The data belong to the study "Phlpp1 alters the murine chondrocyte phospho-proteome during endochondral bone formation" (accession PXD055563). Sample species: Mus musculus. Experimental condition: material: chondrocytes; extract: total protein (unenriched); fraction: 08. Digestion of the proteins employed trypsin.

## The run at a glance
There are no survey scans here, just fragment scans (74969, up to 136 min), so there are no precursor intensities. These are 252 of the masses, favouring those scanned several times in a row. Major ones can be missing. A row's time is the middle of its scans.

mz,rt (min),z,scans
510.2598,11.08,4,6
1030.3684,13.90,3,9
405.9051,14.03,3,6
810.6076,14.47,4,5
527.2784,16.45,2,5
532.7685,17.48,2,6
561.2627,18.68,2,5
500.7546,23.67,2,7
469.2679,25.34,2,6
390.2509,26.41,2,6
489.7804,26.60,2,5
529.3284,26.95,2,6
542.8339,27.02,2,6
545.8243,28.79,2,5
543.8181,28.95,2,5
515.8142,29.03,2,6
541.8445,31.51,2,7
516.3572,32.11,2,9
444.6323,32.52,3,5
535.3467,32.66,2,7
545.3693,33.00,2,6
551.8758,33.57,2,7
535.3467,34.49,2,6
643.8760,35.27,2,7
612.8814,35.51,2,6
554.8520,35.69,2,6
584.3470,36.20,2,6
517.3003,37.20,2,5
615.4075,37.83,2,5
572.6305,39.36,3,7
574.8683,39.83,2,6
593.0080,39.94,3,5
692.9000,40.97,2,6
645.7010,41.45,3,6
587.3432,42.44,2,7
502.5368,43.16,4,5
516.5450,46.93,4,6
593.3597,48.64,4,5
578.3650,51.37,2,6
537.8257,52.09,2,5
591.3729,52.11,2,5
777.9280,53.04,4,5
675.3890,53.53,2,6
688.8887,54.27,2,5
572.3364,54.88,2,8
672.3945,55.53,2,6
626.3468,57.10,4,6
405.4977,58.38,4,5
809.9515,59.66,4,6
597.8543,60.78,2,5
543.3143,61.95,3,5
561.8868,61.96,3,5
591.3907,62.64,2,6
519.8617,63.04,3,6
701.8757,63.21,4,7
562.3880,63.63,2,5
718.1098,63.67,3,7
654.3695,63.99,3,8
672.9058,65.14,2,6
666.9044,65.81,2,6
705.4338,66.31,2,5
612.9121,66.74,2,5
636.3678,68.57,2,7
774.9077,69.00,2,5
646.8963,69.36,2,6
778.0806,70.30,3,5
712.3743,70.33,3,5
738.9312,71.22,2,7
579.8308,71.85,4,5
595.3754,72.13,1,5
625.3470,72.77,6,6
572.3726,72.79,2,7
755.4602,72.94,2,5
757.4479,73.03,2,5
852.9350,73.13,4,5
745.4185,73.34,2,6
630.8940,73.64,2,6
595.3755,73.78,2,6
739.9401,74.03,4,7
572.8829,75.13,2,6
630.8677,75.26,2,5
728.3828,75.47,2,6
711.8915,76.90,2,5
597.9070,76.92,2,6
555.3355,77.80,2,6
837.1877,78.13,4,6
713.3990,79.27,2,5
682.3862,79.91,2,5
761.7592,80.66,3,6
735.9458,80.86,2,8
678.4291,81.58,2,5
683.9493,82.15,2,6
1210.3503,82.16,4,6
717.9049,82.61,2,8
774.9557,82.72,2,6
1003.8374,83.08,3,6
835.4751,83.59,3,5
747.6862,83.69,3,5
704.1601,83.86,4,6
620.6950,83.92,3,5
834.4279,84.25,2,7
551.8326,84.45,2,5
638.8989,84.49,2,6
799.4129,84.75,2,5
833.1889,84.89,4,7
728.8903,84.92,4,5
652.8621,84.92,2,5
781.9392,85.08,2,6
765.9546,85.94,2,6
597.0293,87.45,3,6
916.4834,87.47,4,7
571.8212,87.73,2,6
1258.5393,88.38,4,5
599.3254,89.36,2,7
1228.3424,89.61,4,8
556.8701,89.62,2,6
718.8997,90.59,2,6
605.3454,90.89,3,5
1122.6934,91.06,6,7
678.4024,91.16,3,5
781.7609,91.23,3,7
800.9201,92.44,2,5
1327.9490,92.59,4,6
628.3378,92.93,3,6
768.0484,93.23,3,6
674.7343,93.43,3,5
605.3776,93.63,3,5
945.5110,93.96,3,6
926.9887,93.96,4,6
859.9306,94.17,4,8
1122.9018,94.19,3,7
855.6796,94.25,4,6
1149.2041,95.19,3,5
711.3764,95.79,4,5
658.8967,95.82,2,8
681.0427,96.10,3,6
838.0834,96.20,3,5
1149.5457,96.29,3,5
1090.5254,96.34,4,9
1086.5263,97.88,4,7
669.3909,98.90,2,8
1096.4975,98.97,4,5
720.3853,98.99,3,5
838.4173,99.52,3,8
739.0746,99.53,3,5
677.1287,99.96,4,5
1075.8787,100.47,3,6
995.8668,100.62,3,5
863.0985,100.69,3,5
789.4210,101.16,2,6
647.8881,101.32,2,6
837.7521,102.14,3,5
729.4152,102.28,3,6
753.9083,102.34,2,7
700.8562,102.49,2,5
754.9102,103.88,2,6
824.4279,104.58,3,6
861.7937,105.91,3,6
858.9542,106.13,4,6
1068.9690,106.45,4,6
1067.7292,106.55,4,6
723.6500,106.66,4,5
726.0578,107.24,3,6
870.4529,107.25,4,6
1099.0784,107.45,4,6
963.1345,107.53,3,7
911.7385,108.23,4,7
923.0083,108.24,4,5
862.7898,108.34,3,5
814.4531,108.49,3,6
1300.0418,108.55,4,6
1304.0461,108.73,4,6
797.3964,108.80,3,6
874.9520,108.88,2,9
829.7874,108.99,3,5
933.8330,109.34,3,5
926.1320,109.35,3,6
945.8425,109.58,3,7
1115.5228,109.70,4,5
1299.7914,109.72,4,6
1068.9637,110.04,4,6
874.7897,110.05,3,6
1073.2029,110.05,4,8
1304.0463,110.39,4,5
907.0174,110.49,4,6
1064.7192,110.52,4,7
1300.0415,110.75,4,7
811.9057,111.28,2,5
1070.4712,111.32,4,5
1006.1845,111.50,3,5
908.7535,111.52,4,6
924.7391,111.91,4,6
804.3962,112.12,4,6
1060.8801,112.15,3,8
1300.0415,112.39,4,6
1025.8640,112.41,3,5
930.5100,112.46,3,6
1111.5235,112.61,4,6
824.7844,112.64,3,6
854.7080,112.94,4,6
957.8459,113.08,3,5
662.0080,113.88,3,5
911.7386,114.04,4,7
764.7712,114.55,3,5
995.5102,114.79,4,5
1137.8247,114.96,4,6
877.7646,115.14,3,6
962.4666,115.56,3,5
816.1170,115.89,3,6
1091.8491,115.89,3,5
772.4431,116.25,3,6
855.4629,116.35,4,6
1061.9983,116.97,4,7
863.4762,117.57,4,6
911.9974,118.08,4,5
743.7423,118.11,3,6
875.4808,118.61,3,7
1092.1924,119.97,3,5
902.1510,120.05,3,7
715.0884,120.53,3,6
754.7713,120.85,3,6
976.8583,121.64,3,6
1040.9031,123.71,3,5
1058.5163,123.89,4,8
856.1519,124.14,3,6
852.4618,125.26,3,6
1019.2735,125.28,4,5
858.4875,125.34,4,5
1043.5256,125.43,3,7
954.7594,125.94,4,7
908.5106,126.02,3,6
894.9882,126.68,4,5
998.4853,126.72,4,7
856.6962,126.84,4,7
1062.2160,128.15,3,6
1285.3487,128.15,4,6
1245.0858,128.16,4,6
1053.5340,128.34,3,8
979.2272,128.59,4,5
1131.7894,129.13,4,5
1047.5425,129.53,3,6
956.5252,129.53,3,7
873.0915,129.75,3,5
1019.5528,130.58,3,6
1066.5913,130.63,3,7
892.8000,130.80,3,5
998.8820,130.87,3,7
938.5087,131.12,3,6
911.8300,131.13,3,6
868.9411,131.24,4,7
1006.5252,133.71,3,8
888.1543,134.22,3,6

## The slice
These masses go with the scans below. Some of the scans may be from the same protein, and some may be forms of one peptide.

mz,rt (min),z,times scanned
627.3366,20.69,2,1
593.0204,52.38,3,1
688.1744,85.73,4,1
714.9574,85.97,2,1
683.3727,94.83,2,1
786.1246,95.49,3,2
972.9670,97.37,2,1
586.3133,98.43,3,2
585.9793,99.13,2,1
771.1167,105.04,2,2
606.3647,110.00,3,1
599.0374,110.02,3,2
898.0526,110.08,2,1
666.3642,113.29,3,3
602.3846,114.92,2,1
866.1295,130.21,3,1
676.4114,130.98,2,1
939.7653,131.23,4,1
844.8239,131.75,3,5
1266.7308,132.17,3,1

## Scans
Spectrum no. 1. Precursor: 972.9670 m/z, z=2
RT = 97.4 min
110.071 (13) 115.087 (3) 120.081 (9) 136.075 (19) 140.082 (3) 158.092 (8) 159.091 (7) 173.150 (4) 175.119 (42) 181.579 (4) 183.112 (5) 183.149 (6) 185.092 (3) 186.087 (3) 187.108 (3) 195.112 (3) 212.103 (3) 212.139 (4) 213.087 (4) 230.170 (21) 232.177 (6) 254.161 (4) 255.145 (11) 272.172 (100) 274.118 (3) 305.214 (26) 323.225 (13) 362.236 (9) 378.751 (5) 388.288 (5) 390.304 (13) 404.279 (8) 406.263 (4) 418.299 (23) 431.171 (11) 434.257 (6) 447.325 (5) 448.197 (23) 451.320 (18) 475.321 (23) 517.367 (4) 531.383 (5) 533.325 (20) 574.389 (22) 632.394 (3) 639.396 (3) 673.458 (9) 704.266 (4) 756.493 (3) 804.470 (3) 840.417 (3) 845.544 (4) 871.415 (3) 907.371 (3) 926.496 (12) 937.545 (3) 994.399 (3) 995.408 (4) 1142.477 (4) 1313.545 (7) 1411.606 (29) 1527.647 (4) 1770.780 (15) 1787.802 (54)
Match: unidentified

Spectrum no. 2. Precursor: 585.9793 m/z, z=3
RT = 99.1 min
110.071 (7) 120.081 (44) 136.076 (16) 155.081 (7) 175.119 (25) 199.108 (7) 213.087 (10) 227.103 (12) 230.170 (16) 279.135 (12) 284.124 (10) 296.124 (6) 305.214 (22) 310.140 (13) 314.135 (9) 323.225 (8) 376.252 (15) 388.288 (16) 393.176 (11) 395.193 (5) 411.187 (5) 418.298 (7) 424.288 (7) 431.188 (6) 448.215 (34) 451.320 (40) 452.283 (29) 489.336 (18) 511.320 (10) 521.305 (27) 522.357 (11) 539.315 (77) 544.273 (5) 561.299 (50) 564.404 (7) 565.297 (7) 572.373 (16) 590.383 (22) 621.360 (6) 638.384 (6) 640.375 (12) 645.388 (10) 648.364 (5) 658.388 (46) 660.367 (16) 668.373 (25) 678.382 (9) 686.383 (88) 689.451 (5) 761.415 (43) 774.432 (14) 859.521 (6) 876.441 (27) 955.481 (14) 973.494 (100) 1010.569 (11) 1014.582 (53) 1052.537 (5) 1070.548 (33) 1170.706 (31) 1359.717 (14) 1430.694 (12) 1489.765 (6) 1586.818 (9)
Match: [TMTpro]-FSFPPDTVIGSER (99%)
Source protein: CD109 antigen (Cd109, Q8R422)
Fragment assignments: y9 = 973.494, b3 = 686.383, b2 = 539.315, y5 = 561.299, a3 = 658.388, imm. F = 120.081, y7 = 761.415, y4 = 448.215, y10 = 1070.548, b1 = 452.283, b2-H2O = 521.305, y8 = 876.441, y1 = 175.119, b3-H2O = 668.373, intact tag = 305.214, y6 = 660.367, y9-H2O = 955.481, int(PPD) = 310.140, int(PD) = 213.087, a2 = 511.320, int(PDT) = 314.135, a1 = 424.288, int(PDT-H2O) = 296.124, y4-NH3 = 431.188, y10-H2O = 1052.537, int(PPDT) = 411.187, y5-NH3 = 544.273

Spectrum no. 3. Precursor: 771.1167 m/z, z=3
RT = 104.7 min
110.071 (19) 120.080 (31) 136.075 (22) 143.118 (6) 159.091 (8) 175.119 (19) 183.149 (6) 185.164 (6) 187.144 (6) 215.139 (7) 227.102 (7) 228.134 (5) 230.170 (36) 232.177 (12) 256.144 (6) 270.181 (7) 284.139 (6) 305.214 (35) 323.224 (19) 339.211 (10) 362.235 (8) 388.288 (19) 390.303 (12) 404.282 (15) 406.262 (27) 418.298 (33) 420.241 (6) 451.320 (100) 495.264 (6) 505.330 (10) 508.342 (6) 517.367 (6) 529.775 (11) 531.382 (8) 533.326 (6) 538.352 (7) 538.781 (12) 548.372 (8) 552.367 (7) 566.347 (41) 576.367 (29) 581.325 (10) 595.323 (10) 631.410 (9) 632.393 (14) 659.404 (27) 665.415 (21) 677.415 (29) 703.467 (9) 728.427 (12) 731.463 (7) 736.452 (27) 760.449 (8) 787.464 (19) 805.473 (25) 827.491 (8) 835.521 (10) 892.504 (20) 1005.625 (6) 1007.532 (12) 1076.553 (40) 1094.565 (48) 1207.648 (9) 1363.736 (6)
Match: [TMTpro]-ISATQSDSLVGIVAVDK[TMTpro] (99%)
Source protein: CD109 antigen (Cd109, Q8R422)
Fragment assignments: y1 = 451.320, b8 = 1094.565, y2 = 566.347, b8-H2O = 1076.553, intact tag = 305.214, b1 = 418.298, b4 = 677.415, b3 = 576.367, b4-H2O = 659.404, y4 = 736.452, b5 = 805.473, y3 = 665.415, b6 = 892.504, b5-H2O = 787.464, b7 = 1007.532, a1 = 390.303, b2 = 505.330, y5 = 835.521, b9 = 1207.648, a3 = 548.372, int(LVG) = 270.181, y7 = 1005.625, b11 = 1363.736

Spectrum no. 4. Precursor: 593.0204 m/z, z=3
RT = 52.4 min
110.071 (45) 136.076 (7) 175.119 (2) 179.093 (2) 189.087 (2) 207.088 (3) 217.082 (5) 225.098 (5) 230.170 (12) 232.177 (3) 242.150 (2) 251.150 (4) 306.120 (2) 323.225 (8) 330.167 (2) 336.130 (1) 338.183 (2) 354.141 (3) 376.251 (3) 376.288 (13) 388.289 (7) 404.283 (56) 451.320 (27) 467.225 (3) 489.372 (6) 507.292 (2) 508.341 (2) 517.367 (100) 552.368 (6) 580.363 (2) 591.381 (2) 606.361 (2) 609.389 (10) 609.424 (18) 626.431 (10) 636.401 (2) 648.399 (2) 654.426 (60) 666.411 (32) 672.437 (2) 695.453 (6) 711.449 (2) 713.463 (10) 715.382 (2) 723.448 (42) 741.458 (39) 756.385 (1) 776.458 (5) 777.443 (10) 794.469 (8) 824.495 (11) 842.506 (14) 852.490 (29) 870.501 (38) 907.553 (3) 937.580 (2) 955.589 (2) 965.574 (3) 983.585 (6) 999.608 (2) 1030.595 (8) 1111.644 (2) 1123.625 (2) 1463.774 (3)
Match: [TMTpro]-VIHSELQGGTK[TMTpro] (99%)
Source protein: CD109 antigen (Cd109, Q8R422)
Fragment assignments: b2 = 517.367, b3 = 654.426, b1 = 404.283, imm. H = 110.071, b4-H2O = 723.448, b4 = 741.458, b5 = 870.501, y4 = 666.411, b5-H2O = 852.490, y1 = 451.320, a5 = 842.506, a1 = 376.288, y5-NH3 = 777.443, y3 = 609.389, a4 = 713.463, a3 = 626.431, y5 = 794.469, b6 = 983.585, y2 = 552.368, a2 = 489.372, y5-H2O = 776.458, int(SE) = 217.082, int(HS) = 225.098, int(IH) = 251.150, y6 = 907.553, int(HSE) = 354.141, int(HS-H2O) = 207.088, b6-H2O = 965.574, int(IHSE) = 467.225, y4-H2O = 648.399, a6 = 955.589, y3-H2O = 591.381, int(SEL) = 330.167, int(SE-CO) = 189.087, int(LQ) = 242.150, int(IHS) = 338.183, b7 = 1111.644, y8 = 1123.625, int(HSE-H2O) = 336.130

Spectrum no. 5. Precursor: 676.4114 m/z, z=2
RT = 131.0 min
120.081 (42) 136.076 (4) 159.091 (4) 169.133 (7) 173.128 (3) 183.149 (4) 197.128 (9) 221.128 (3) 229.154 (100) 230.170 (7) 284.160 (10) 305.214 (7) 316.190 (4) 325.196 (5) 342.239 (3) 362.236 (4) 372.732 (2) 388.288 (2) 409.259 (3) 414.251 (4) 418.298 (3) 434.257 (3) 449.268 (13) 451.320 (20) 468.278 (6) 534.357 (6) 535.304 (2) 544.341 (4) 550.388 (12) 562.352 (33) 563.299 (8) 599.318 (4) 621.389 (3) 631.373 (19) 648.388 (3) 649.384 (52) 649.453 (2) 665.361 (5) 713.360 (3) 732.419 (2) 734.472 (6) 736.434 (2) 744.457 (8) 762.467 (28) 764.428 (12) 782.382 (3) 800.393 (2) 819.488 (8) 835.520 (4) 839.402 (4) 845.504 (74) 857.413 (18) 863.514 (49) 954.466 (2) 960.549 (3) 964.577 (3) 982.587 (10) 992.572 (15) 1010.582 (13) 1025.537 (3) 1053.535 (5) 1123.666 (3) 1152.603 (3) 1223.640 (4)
Match: [TMTpro]-GSLSLTFLPL (99%)
Source protein: CD109 antigen (Cd109, Q8R422)
Fragment assignments: y2 = 229.154, b6-H2O = 845.504, b4 = 649.384, b6 = 863.514, imm. F = 120.081, b3 = 562.352, b5 = 762.467, b4-H2O = 631.373, b7-H2O = 992.572, b7 = 1010.582, b2 = 449.268, a7 = 982.587, b5-H2O = 744.457, intact tag = 305.214, a5 = 734.472, a3 = 534.357, a6 = 835.520, b1 = 362.236, b3-H2O = 544.341, b8 = 1123.666, y3 = 342.239, a4 = 621.389

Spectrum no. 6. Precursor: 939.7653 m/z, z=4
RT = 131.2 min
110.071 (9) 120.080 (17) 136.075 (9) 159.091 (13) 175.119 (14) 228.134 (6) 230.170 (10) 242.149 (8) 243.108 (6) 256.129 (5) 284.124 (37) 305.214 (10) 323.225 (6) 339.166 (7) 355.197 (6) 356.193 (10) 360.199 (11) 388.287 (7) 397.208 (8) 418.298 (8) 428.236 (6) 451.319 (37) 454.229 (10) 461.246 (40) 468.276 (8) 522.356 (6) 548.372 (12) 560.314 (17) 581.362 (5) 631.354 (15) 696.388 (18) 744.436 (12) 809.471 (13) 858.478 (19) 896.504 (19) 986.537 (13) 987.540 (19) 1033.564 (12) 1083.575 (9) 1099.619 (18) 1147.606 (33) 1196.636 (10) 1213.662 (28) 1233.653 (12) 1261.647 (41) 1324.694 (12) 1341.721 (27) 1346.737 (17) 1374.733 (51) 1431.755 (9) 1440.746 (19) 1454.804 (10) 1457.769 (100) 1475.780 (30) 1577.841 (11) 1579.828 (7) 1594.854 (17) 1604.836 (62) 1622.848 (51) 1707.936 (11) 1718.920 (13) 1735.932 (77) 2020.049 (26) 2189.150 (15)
Match: [TMTpro]-YLDLSHNNLTFLPADIGLLQNLQNLAVTANR (99%)
Source protein: Volume-regulated anion channel subunit LRRC8A (Lrrc8a, Q80WG5)
Fragment assignments: b10-H2O = 1457.769, b12 = 1735.932, b11-H2O = 1604.836, b9 = 1374.733, b11 = 1622.848, b8 = 1261.647, y4 = 461.246, int(PAD) = 284.124, b7 = 1147.606, b10 = 1475.780, y11 = 1213.662, y12 = 1341.721, b5 = 896.504, y8 = 858.478, y10 = 1099.619, b3 = 696.388, y5 = 560.314, a11 = 1594.854, imm. F = 120.080, a9 = 1346.737, b17 = 2189.150, y6 = 631.354, y1 = 175.119, b12-NH3 = 1718.920, b4 = 809.471, y9 = 986.537, b6 = 1033.564, y12-NH3 = 1324.694, a8 = 1233.653, y7 = 744.436, y3 = 360.199, a12 = 1707.936, intact tag = 305.214, int(LQN) = 356.193, y11-NH3 = 1196.636, int(PADIG) = 454.229, y13 = 1454.804, imm. Y = 136.075, imm. H = 110.071, int(LQ) = 242.149, int(LPAD) = 397.208, b1 = 468.276, y29-NH3^2 = 1579.828, int(NL) = 228.134, int(QN) = 243.108, b2 = 581.362

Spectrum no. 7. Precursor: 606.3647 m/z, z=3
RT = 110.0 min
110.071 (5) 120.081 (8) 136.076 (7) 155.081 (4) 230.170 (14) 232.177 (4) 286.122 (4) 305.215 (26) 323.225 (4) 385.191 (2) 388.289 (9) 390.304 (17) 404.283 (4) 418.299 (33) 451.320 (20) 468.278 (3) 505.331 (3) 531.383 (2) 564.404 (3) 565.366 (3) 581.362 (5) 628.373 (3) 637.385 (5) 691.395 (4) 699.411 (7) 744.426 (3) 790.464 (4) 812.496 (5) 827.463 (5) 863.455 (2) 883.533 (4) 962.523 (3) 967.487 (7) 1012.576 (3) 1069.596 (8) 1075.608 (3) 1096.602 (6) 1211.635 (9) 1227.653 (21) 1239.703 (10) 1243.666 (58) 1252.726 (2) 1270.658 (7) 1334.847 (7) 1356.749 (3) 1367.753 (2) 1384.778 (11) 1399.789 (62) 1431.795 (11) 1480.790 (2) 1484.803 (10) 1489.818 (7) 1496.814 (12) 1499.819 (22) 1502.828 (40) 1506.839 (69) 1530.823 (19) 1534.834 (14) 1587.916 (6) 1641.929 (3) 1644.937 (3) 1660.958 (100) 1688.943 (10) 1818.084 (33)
Match: [TMTpro]-IPVQLVFENK[TMTpro] with a sodium ion in place of a proton (+21.982 Da) (unlocalised) (90%)
Source protein: CD109 antigen (Cd109, Q8R422)
Fragment assignments: y9 = 1399.789, b1 = 418.299, intact tag = 305.215, y1 = 451.320, a1 = 390.304, imm. F = 120.081, y9-H2O^2 = 691.395, y2 = 565.366, y5 = 962.523, y6 = 1075.608, b8 = 1252.726, y4 = 863.455

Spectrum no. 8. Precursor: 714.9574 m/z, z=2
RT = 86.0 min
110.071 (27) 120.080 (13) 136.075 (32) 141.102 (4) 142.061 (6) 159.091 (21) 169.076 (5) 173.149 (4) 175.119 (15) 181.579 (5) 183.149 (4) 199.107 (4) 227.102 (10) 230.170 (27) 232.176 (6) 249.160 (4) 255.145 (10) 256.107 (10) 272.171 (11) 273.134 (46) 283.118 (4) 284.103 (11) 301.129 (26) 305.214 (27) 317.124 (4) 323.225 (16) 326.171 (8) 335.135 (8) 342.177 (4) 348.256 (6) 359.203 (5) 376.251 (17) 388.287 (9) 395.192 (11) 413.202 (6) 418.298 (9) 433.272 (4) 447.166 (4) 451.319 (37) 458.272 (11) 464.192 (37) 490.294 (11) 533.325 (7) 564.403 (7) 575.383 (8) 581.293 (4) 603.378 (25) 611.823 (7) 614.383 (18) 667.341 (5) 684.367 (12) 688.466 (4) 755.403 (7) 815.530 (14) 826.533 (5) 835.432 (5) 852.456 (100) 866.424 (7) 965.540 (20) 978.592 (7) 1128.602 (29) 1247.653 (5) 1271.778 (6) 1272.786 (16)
Match: [TMTpro]-AGGLLVYK[TMTpro] (98%)
Source protein: Alpha-N-acetylglucosaminidase (Naglu, O88325)
Fragment assignments: y1 = 451.319, imm. Y = 136.075, intact tag = 305.214, b4 = 603.378, y2 = 614.383, b1 = 376.251, b6 = 815.530, b3 = 490.294, a4 = 575.383, b7 = 978.592, a1 = 348.256, y4 = 826.533, b2 = 433.272

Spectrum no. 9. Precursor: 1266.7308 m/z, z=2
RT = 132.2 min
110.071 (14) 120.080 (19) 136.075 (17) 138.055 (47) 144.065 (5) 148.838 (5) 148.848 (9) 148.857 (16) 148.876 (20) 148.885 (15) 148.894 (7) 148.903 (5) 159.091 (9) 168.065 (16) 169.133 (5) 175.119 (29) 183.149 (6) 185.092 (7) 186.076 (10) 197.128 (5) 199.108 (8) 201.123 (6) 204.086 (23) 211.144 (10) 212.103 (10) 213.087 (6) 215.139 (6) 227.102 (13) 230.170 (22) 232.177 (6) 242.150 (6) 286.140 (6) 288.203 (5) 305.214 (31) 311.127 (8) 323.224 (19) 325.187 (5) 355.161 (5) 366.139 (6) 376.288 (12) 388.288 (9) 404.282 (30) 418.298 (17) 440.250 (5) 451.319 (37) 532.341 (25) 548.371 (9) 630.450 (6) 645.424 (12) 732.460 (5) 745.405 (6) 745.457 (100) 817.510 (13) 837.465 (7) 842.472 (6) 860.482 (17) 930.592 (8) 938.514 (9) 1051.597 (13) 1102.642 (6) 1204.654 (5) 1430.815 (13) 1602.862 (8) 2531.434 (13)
Match: [TMTpro]-VQITAIGDILGSSIN[Deamidated]GLSSLIR (99%)
Source protein: CD109 antigen (Cd109, Q8R422)
Fragment assignments: y7 = 745.457, intact tag = 305.214, b1 = 404.282, y1 = 175.119, b2 = 532.341, y8 = 860.482, b5 = 817.510, y14 = 1430.815, a1 = 376.288, b3 = 645.424, y16 = 1602.862, b6 = 930.592, int(AIG) = 242.150, int(IGD) = 286.140, b8 = 1102.642, y8-H2O = 842.472, y12 = 1204.654, y2 = 288.203

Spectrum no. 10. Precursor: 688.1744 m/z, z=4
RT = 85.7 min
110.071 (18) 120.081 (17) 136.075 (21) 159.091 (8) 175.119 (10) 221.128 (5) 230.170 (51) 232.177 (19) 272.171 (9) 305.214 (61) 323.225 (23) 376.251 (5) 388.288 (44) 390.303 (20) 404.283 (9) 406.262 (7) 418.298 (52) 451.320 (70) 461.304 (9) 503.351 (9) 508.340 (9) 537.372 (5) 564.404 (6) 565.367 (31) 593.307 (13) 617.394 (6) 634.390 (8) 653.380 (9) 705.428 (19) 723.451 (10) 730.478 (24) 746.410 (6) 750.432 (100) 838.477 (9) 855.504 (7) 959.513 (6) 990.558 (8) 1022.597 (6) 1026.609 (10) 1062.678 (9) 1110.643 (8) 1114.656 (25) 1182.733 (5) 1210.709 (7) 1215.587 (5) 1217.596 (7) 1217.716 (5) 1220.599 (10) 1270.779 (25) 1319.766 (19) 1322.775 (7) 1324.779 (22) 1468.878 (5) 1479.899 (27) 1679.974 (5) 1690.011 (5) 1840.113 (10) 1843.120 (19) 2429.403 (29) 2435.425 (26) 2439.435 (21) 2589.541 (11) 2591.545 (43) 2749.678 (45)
Match: [TMTpro]-LFWSK[TMTpro]PTVK[TMTpro]PSDK[TMTpro] (99%)
Source protein: CD109 antigen (Cd109, Q8R422)
Fragment assignments: y4 = 750.432, y1 = 451.320, intact tag = 305.214, b1 = 418.298, precursor = 2749.678, b2 = 565.367, y8 = 1479.899, b5 = 1270.779, int(K[TMTpro]PTV) = 730.478, a1 = 390.303, imm. F = 120.081, a3 = 723.451, b4 = 838.477, y3 = 653.380, imm. W = 159.091, int(SK[TMTpro]P) = 617.394, y5 = 1182.733, a2 = 537.372, b7 = 1468.878

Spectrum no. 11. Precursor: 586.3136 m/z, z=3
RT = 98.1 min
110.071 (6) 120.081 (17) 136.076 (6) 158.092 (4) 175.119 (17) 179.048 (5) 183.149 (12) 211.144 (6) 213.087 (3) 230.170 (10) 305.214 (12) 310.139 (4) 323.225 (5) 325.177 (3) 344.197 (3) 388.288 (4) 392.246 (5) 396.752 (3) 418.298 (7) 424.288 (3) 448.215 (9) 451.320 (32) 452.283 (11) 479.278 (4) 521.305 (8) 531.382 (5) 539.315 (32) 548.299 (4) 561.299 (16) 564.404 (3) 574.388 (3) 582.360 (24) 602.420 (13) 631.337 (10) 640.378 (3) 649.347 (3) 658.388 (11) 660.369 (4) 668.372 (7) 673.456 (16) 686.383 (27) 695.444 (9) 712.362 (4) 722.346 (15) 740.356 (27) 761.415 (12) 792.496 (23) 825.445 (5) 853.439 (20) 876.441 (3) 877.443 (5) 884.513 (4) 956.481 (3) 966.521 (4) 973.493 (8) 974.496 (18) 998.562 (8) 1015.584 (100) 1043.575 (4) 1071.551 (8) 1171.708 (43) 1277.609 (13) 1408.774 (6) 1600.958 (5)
Match: [TMTpro]-FSFPPDTVIGSER at M+1 (99%)
Source protein: CD109 antigen (Cd109, Q8R422)
Fragment assignments: b2 = 539.315, b3 = 686.383, y9+i = 974.496, y1 = 175.119, imm. F = 120.081, y5 = 561.299, y7 = 761.415, intact tag = 305.214, a3 = 658.388, b1 = 452.283, y4 = 448.215, y9 = 973.493, b2-H2O = 521.305, b3-H2O = 668.372, y8+i = 877.443, y6 = 660.369, int(PPD) = 310.139, y1-NH3 = 158.092, y8 = 876.441, a1 = 424.288

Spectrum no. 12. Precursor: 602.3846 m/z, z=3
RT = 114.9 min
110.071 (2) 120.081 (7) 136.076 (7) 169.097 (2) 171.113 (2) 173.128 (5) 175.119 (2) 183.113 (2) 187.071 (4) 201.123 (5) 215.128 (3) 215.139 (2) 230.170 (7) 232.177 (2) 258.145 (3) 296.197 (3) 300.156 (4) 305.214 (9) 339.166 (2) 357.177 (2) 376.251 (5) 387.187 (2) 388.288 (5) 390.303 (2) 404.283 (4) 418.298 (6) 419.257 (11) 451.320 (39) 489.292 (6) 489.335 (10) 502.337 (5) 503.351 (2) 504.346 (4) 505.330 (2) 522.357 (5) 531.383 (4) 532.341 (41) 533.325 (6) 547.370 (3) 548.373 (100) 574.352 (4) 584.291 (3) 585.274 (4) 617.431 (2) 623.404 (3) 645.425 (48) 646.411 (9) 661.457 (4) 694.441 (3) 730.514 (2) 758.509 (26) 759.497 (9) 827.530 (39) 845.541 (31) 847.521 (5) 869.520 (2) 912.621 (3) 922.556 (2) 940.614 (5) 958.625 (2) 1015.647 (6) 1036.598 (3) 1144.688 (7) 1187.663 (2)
Match: [TMTpro]-NILLSIGELPK[TMTpro] (99%)
Source protein: Microsomal triglyceride transfer protein large subunit (Mttp, O08601)
Fragment assignments: y2 = 548.373, b3 = 645.425, b2 = 532.341, b5-H2O = 827.530, y1 = 451.320, b5 = 845.541, b4 = 758.509, b1 = 419.257, intact tag = 305.214, b8 = 1144.688, b7 = 1015.647, y5 = 847.521, b6-H2O = 940.614, int(LS) = 201.123, int(LS-CO) = 173.128, int(IGE) = 300.156, int(GE) = 187.071, y3 = 661.457, a2 = 504.346, int(SIG) = 258.145, int(LS-H2O) = 183.113, b6 = 958.625, a3 = 617.431, int(IG) = 171.113, a4 = 730.514, int(SIGE) = 387.187

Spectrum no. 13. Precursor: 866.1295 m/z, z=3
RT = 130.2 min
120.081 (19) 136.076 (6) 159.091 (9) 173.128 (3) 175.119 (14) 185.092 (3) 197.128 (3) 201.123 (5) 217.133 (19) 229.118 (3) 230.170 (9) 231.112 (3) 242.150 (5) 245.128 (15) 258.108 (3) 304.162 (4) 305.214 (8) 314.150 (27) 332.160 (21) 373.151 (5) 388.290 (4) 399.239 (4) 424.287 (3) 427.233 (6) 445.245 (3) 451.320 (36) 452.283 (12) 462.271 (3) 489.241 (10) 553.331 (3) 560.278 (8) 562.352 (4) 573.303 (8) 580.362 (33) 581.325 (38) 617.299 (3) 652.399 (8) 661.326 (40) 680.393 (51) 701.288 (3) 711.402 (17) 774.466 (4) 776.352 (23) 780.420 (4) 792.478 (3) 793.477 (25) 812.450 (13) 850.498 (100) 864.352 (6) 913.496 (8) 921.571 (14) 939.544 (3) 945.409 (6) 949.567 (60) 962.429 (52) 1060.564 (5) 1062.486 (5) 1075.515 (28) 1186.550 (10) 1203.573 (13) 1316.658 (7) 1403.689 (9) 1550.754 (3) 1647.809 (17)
Match: [TMTpro]-FEVLGVPFSLQLWDTAGQER (99%)
Source protein: Ras-related protein Rab-34 (Rab34, Q64008)
Fragment assignments: b5 = 850.498, b6 = 949.567, y8 = 962.429, b3 = 680.393, y6 = 661.326, b2 = 581.325, y9 = 1075.515, int(PFS-H2O) = 314.150, b4 = 793.477, y7 = 776.352, int(PFS) = 332.160, imm. F = 120.081, int(PF-CO) = 217.133, y14 = 1647.809, int(PF) = 245.128, a6 = 921.571, y1 = 175.119, y10 = 1203.573, b1 = 452.283, y4 = 489.241, y10-NH3 = 1186.550, imm. W = 159.091, y12 = 1403.689, y5 = 560.278, intact tag = 305.214, a3 = 652.399, int(PFSLQ) = 573.303, y11 = 1316.658, y8-NH3 = 945.409, int(LQ) = 242.150, int(SL) = 201.123, y2 = 304.162, int(SL-CO) = 173.128, y13 = 1550.754, a2 = 553.331, a1 = 424.287, int(EV) = 229.118, int(PFSL) = 445.245, int(QE) = 258.108, int(VP) = 197.128

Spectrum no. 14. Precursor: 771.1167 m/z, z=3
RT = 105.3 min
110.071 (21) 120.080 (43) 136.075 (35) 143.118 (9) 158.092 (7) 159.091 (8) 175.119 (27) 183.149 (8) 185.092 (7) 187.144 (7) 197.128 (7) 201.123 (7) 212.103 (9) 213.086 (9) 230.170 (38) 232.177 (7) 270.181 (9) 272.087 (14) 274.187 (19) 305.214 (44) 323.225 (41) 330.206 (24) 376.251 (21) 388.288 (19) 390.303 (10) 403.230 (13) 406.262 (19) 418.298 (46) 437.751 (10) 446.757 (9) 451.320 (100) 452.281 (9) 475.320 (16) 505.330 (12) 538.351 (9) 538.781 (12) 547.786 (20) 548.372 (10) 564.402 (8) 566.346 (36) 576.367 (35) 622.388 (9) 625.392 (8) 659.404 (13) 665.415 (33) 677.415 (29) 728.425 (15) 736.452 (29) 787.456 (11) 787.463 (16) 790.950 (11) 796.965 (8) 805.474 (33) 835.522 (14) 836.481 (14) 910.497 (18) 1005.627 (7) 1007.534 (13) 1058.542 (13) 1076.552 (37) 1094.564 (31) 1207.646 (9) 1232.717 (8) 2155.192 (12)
Same precursor as scan 3. The peaks in common include scan 3's b8, b9, y1, y2, y3, y4, y5 and y7.
Match: [TMTpro]-ISATQSDSLVGIVAVDK[TMTpro] (99%)
Source protein: CD109 antigen (Cd109, Q8R422)
Fragment assignments: y1 = 451.320, b1 = 418.298, intact tag = 305.214, b8-H2O = 1076.552, y2 = 566.346, b3 = 576.367, b5 = 805.474, y3 = 665.415, b8 = 1094.564, y4 = 736.452, b4 = 677.415, b5-H2O = 787.463, y5 = 835.522, b4-H2O = 659.404, b7 = 1007.534, b2 = 505.330, a1 = 390.303, a3 = 548.372, b9 = 1207.646, int(LVG) = 270.181, y7 = 1005.627, int(SL) = 201.123

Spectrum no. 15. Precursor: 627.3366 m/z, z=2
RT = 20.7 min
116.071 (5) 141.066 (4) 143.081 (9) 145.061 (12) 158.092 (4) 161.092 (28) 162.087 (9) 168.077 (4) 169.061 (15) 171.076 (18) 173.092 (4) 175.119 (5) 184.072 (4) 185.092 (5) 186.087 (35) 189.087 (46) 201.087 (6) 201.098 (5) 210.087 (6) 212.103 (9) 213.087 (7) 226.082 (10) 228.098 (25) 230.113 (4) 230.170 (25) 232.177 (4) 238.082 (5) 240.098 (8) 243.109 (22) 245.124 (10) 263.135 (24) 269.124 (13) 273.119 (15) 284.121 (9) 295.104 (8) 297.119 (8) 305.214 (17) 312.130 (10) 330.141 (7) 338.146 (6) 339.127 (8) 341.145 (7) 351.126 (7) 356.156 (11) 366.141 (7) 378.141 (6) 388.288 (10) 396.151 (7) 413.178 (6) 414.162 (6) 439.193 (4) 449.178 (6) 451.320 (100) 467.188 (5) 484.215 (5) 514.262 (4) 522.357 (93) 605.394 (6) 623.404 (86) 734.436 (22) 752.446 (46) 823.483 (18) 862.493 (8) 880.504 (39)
Match: TSGQGAETAK[TMTpro] (99%)
Source protein: Coiled-coil and C2 domain-containing protein 1B (Cc2d1b, Q8BRN9)
Fragment assignments: y1 = 451.320, y2 = 522.357, y3 = 623.404, b2 = 189.087, y4 = 752.446, y6 = 880.504, int(GQ) = 186.087, a2 = 161.092, b3-H2O = 228.098, int(GQG) = 243.109, y4-H2O = 734.436, y5 = 823.483, b2-H2O = 171.076, intact tag = 305.214, int(SGQ) = 273.119, int(SG) = 145.061, b4-H2O = 356.156, y6-H2O = 862.493, int(SGQG) = 330.141, int(AE) = 201.087, y3-H2O = 605.394, b5-NH3 = 414.162, b5-H2O = 413.178, b6-H2O = 484.215, int(TA) = 173.092, int(GQ-CO) = 158.092

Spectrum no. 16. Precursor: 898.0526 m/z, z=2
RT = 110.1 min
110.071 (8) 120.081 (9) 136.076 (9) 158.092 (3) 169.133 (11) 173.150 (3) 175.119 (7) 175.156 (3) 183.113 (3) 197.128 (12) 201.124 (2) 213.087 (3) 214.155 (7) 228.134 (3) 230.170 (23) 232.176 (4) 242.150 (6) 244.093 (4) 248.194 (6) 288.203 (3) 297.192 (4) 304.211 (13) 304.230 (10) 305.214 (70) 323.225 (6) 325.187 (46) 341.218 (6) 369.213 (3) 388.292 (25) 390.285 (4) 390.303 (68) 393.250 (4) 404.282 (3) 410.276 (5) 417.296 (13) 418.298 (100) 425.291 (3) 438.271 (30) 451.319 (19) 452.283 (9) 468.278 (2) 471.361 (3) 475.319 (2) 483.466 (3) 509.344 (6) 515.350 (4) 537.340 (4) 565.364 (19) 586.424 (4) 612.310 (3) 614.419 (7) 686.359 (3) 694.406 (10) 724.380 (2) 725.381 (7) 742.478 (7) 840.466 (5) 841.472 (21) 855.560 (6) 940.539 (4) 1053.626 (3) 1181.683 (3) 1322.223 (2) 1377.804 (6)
Against scan 7, the neutral mass is about 21.98 Da lighter. Recurring here: that scan's b1, y1 and y2. Shifted by that mass: that scan's y4 to 841.472, y5 to 940.539, y6 to 1053.626, y9 to 1377.804.
Match: [TMTpro]-IPVQLVFENK[TMTpro] (99%)
Source protein: CD109 antigen (Cd109, Q8R422)
Fragment assignments: b1 = 418.298, intact tag = 305.214, a1 = 390.303, int(PVQ) = 325.187, int(PVQL) = 438.271, y4 = 841.472, y2 = 565.364, y1 = 451.319, int(PV) = 197.128, int(PV-CO) = 169.133, y3 = 694.406, imm. F = 120.081, int(QL-CO) = 214.155, b3 = 614.419, b4 = 742.478, int(QL) = 242.150, int(VQL) = 341.218, y9 = 1377.804, b5 = 855.560, int(PVQLV) = 537.340, a3 = 586.424, y5 = 940.539, b2 = 515.350, int(EN) = 244.093, y6 = 1053.626, int(VQ) = 228.134, y7 = 1181.683

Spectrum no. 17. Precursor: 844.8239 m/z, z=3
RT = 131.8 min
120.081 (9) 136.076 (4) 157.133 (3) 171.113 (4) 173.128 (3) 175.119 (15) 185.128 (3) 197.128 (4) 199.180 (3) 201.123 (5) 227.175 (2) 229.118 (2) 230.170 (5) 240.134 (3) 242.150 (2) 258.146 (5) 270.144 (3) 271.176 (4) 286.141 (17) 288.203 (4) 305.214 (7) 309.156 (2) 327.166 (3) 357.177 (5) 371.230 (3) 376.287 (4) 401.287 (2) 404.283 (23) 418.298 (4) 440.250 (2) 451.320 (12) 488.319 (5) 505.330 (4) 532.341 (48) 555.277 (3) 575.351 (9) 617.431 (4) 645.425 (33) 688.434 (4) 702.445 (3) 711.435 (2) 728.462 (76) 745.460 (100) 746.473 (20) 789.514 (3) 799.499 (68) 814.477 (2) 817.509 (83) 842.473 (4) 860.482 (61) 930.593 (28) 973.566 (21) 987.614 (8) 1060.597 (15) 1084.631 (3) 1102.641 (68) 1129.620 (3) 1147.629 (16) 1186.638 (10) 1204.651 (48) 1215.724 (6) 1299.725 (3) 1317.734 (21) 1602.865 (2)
Same neutral mass as scan 9, at another charge and at about the same time. The peaks in common include scan 9's b6, b8, y1, y2, y7, y8, y12 and y16.
Match: [TMTpro]-VQITAIGDILGSSIN[Deamidated]GLSSLIR (99%)
Source protein: CD109 antigen (Cd109, Q8R422)
Fragment assignments: y7 = 745.460, b5 = 817.509, b4-H2O = 728.462, b5-H2O = 799.499, b8 = 1102.641, y8 = 860.482, y12 = 1204.651, b2 = 532.341, b3 = 645.425, b6 = 930.593, b1 = 404.283, y9 = 973.566, y13 = 1317.734, b4 = 746.473, int(IGD) = 286.141, y11 = 1147.629, y1 = 175.119, y10 = 1060.597, y12-H2O = 1186.638, y5 = 575.351, b7 = 987.614, intact tag = 305.214, b9 = 1215.724, y4 = 488.319, int(AIGD) = 357.177, int(SI) = 201.123, int(LGS) = 258.146, a1 = 376.287, int(IG) = 171.113, y2 = 288.203, y2-NH3 = 271.176, a3 = 617.431, y6 = 688.434, y8-H2O = 842.473, b8-H2O = 1084.631, int(LGS-H2O) = 240.134, int(AI-CO) = 157.133, y13-H2O = 1299.725, int(ILGS) = 371.230, int(AI) = 185.128, int(IL-CO) = 199.180, a5 = 789.514, y11-H2O = 1129.620, int(SI-CO) = 173.128, y16 = 1602.865, y3 = 401.287, int(DI) = 229.118, int(IL) = 227.175, int(QI) = 242.150

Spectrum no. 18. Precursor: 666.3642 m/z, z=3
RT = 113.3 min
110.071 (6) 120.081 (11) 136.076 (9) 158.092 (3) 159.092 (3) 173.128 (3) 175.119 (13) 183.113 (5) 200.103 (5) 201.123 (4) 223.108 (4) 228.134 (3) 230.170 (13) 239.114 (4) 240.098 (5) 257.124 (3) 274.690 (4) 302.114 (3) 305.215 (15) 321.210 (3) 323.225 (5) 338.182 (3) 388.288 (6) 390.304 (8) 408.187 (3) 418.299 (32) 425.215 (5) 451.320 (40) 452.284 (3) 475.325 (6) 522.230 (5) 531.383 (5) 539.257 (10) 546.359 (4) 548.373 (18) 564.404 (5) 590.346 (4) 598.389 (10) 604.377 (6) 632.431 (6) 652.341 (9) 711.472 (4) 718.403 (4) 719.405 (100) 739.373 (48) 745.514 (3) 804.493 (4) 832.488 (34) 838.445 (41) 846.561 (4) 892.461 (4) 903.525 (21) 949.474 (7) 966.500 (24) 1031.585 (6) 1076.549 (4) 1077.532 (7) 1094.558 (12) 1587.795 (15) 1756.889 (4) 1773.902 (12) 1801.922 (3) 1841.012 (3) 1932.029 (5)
Match: [TMTpro]-IWDLAQQVSLNSYR (99%)
Source protein: Methylosome protein WDR77 (Wdr77, Q99J09)
Fragment assignments: b3 = 719.405, y6 = 739.373, y7 = 838.445, b4 = 832.488, b1 = 418.299, y8 = 966.500, b5 = 903.525, intact tag = 305.215, y1 = 175.119, y9 = 1094.558, y4 = 539.257, y5 = 652.341, imm. Y = 136.076, a1 = 390.304, y9-NH3 = 1077.532, y8-NH3 = 949.474, b6 = 1031.585, b2 = 604.377, int(AQ) = 200.103, y4-NH3 = 522.230, y3 = 425.215, int(SL-H2O) = 183.113, y9-H2O = 1076.549, int(SL) = 201.123, a4 = 804.493, y3-NH3 = 408.187, y2 = 338.182, int(QV) = 228.134, imm. W = 159.092, int(WD) = 302.114, int(SL-CO) = 173.128, y1-NH3 = 158.092, int(QQ) = 257.124

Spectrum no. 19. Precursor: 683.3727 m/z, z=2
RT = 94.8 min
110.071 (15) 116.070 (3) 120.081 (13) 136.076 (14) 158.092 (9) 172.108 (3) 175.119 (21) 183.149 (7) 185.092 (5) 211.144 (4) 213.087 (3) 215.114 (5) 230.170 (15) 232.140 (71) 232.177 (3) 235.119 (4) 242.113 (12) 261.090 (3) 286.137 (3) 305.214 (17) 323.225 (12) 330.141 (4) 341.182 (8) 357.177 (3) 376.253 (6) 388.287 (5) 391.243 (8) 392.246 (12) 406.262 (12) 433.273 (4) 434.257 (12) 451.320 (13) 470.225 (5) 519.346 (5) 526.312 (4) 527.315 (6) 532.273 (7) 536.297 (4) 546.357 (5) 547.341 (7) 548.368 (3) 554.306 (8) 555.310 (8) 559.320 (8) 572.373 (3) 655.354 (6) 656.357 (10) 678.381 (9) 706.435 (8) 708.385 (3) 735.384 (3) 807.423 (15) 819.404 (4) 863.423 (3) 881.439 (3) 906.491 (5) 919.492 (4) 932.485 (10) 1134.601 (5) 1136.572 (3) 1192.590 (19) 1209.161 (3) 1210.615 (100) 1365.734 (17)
Match: [TMTpro]-EIMEVLDGR (99%)
Source protein: Coiled-coil and C2 domain-containing protein 1B (Cc2d1b, Q8BRN9)
Fragment assignments: y2 = 232.140, y1 = 175.119, precursor = 1365.734, intact tag = 305.214, b4 = 807.423, a1 = 406.262, b1 = 434.257, y8 = 932.485, b3 = 678.381, y1-NH3 = 158.092, y5 = 559.320, b2 = 547.341, b5 = 906.491, y2-NH3 = 215.114, b7 = 1134.601, a2 = 519.346, y3-NH3 = 330.141, y7 = 819.404, int(LDG) = 286.137

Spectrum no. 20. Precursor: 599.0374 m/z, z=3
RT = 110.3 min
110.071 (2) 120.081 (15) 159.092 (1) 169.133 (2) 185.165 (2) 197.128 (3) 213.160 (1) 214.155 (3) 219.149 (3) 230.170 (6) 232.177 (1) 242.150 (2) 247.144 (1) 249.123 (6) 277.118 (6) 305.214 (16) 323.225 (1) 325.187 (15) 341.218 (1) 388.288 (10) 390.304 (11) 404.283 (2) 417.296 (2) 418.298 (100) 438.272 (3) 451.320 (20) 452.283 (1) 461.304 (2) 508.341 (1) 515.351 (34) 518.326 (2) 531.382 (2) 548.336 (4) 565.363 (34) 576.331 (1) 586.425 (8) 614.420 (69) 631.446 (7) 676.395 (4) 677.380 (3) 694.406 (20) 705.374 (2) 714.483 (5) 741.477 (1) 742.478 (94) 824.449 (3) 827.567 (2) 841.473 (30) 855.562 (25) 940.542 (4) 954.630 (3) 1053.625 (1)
Same neutral mass as scan 16, at another charge and at about the same time. The peaks in common include that scan's b4, b5, y1, y2, y3, y4, y5 and y6.
Match: [TMTpro]-IPVQLVFENK[TMTpro] (99%)
Source protein: CD109 antigen (Cd109, Q8R422)
Fragment assignments: b1 = 418.298, b4 = 742.478, b3 = 614.420, b2 = 515.351, y2 = 565.363, y4 = 841.473, b5 = 855.562, y3 = 694.406, y1 = 451.320, intact tag = 305.214, int(PVQ) = 325.187, imm. F = 120.081, a1 = 390.304, a3 = 586.425, int(FE-CO) = 249.123, int(FE) = 277.118, a4 = 714.483, y5 = 940.542, y2-NH3 = 548.336, y3-H2O = 676.395, int(PV) = 197.128, y4-NH3 = 824.449, int(VF-CO) = 219.149, y3-NH3 = 677.380, b6 = 954.630, int(QL-CO) = 214.155, int(PVQL) = 438.272, int(LV-CO) = 185.165, int(PV-CO) = 169.133, a5 = 827.567, int(QL) = 242.150, y6 = 1053.625, int(VF) = 247.144, int(VQL) = 341.218, int(LV) = 213.160

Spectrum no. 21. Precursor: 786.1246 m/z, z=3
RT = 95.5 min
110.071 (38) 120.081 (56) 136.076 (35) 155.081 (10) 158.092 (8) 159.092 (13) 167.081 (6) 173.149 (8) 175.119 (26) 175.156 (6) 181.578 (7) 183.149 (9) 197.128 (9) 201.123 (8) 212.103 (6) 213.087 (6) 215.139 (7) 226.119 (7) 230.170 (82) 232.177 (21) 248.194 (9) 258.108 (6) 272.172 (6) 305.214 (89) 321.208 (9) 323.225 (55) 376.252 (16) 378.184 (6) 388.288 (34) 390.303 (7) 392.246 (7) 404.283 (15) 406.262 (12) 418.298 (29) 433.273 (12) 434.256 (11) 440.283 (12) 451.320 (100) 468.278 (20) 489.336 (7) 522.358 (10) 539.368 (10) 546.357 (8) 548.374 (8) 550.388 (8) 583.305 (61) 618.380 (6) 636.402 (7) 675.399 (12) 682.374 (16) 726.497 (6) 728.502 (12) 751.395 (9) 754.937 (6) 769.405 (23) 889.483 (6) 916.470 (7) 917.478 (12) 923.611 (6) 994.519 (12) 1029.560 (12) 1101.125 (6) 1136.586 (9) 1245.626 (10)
Match: [TMTpro]-YDVSFITDEVK[TMTpro]K[TMTpro] (99%)
Source protein: Microsomal triglyceride transfer protein large subunit (Mttp, O08601)
Fragment assignments: y1 = 451.320, intact tag = 305.214, b2 = 583.305, imm. F = 120.081, imm. Y = 136.076, b4 = 769.405, b1 = 468.278, b3 = 682.374, a1 = 440.283, b6 = 1029.560, b8 = 1245.626, b4-H2O = 751.395, b5 = 916.470

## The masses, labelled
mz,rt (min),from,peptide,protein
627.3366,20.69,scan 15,TSGQGAETAK[TMTpro],Cc2d1b
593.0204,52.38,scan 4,[TMTpro]-VIHSELQGGTK[TMTpro],Cd109
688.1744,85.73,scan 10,[TMTpro]-LFWSK[TMTpro]PTVK[TMTpro]PSDK[TMTpro],Cd109
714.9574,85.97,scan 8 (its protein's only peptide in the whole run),[TMTpro]-AGGLLVYK[TMTpro],Naglu (rests on one peptide)
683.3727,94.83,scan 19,[TMTpro]-EIMEVLDGR,Cc2d1b
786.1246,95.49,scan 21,[TMTpro]-YDVSFITDEVK[TMTpro]K[TMTpro],Mttp
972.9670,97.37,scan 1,no label,-
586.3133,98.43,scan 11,[TMTpro]-FSFPPDTVIGSER at M+1,Cd109
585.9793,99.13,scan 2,[TMTpro]-FSFPPDTVIGSER,Cd109
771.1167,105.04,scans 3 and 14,[TMTpro]-ISATQSDSLVGIVAVDK[TMTpro],Cd109
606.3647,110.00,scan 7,[TMTpro]-IPVQLVFENK[TMTpro] with a sodium ion in place of a proton (+21.982 Da) (unlocalised),Cd109
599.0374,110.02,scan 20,[TMTpro]-IPVQLVFENK[TMTpro],Cd109
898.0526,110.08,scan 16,[TMTpro]-IPVQLVFENK[TMTpro],Cd109
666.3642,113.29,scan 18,[TMTpro]-IWDLAQQVSLNSYR,Wdr77
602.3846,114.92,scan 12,[TMTpro]-NILLSIGELPK[TMTpro],Mttp
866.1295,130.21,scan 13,[TMTpro]-FEVLGVPFSLQLWDTAGQER,Rab34
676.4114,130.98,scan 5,[TMTpro]-GSLSLTFLPL,Cd109
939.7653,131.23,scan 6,[TMTpro]-YLDLSHNNLTFLPADIGLLQNLQNLAVTANR,Lrrc8a
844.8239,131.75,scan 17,[TMTpro]-VQITAIGDILGSSIN[Deamidated]GLSSLIR,Cd109
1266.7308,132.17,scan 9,[TMTpro]-VQITAIGDILGSSIN[Deamidated]GLSSLIR,Cd109

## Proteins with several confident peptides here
- Scans 2, 3, 4, 5, 7, 9, 10, 11, 14, 16, 17 and 20: 7 peptides of CD109 antigen (Cd109, Q8R422). These scans cover residues 261-270, 551-560, 563-575, 580-596, 884-918 and 1035-1045 of its 1442 residues.
- Scans 12 and 21: 2 peptides of Microsomal triglyceride transfer protein large subunit (Mttp, O08601). These scans cover residues 511-522 and 558-568 of its 894 residues.
- Scans 15 and 19: 2 peptides of Coiled-coil and C2 domain-containing protein 1B (Cc2d1b, Q8BRN9). These scans cover residues 12-21 and 803-811 of its 848 residues.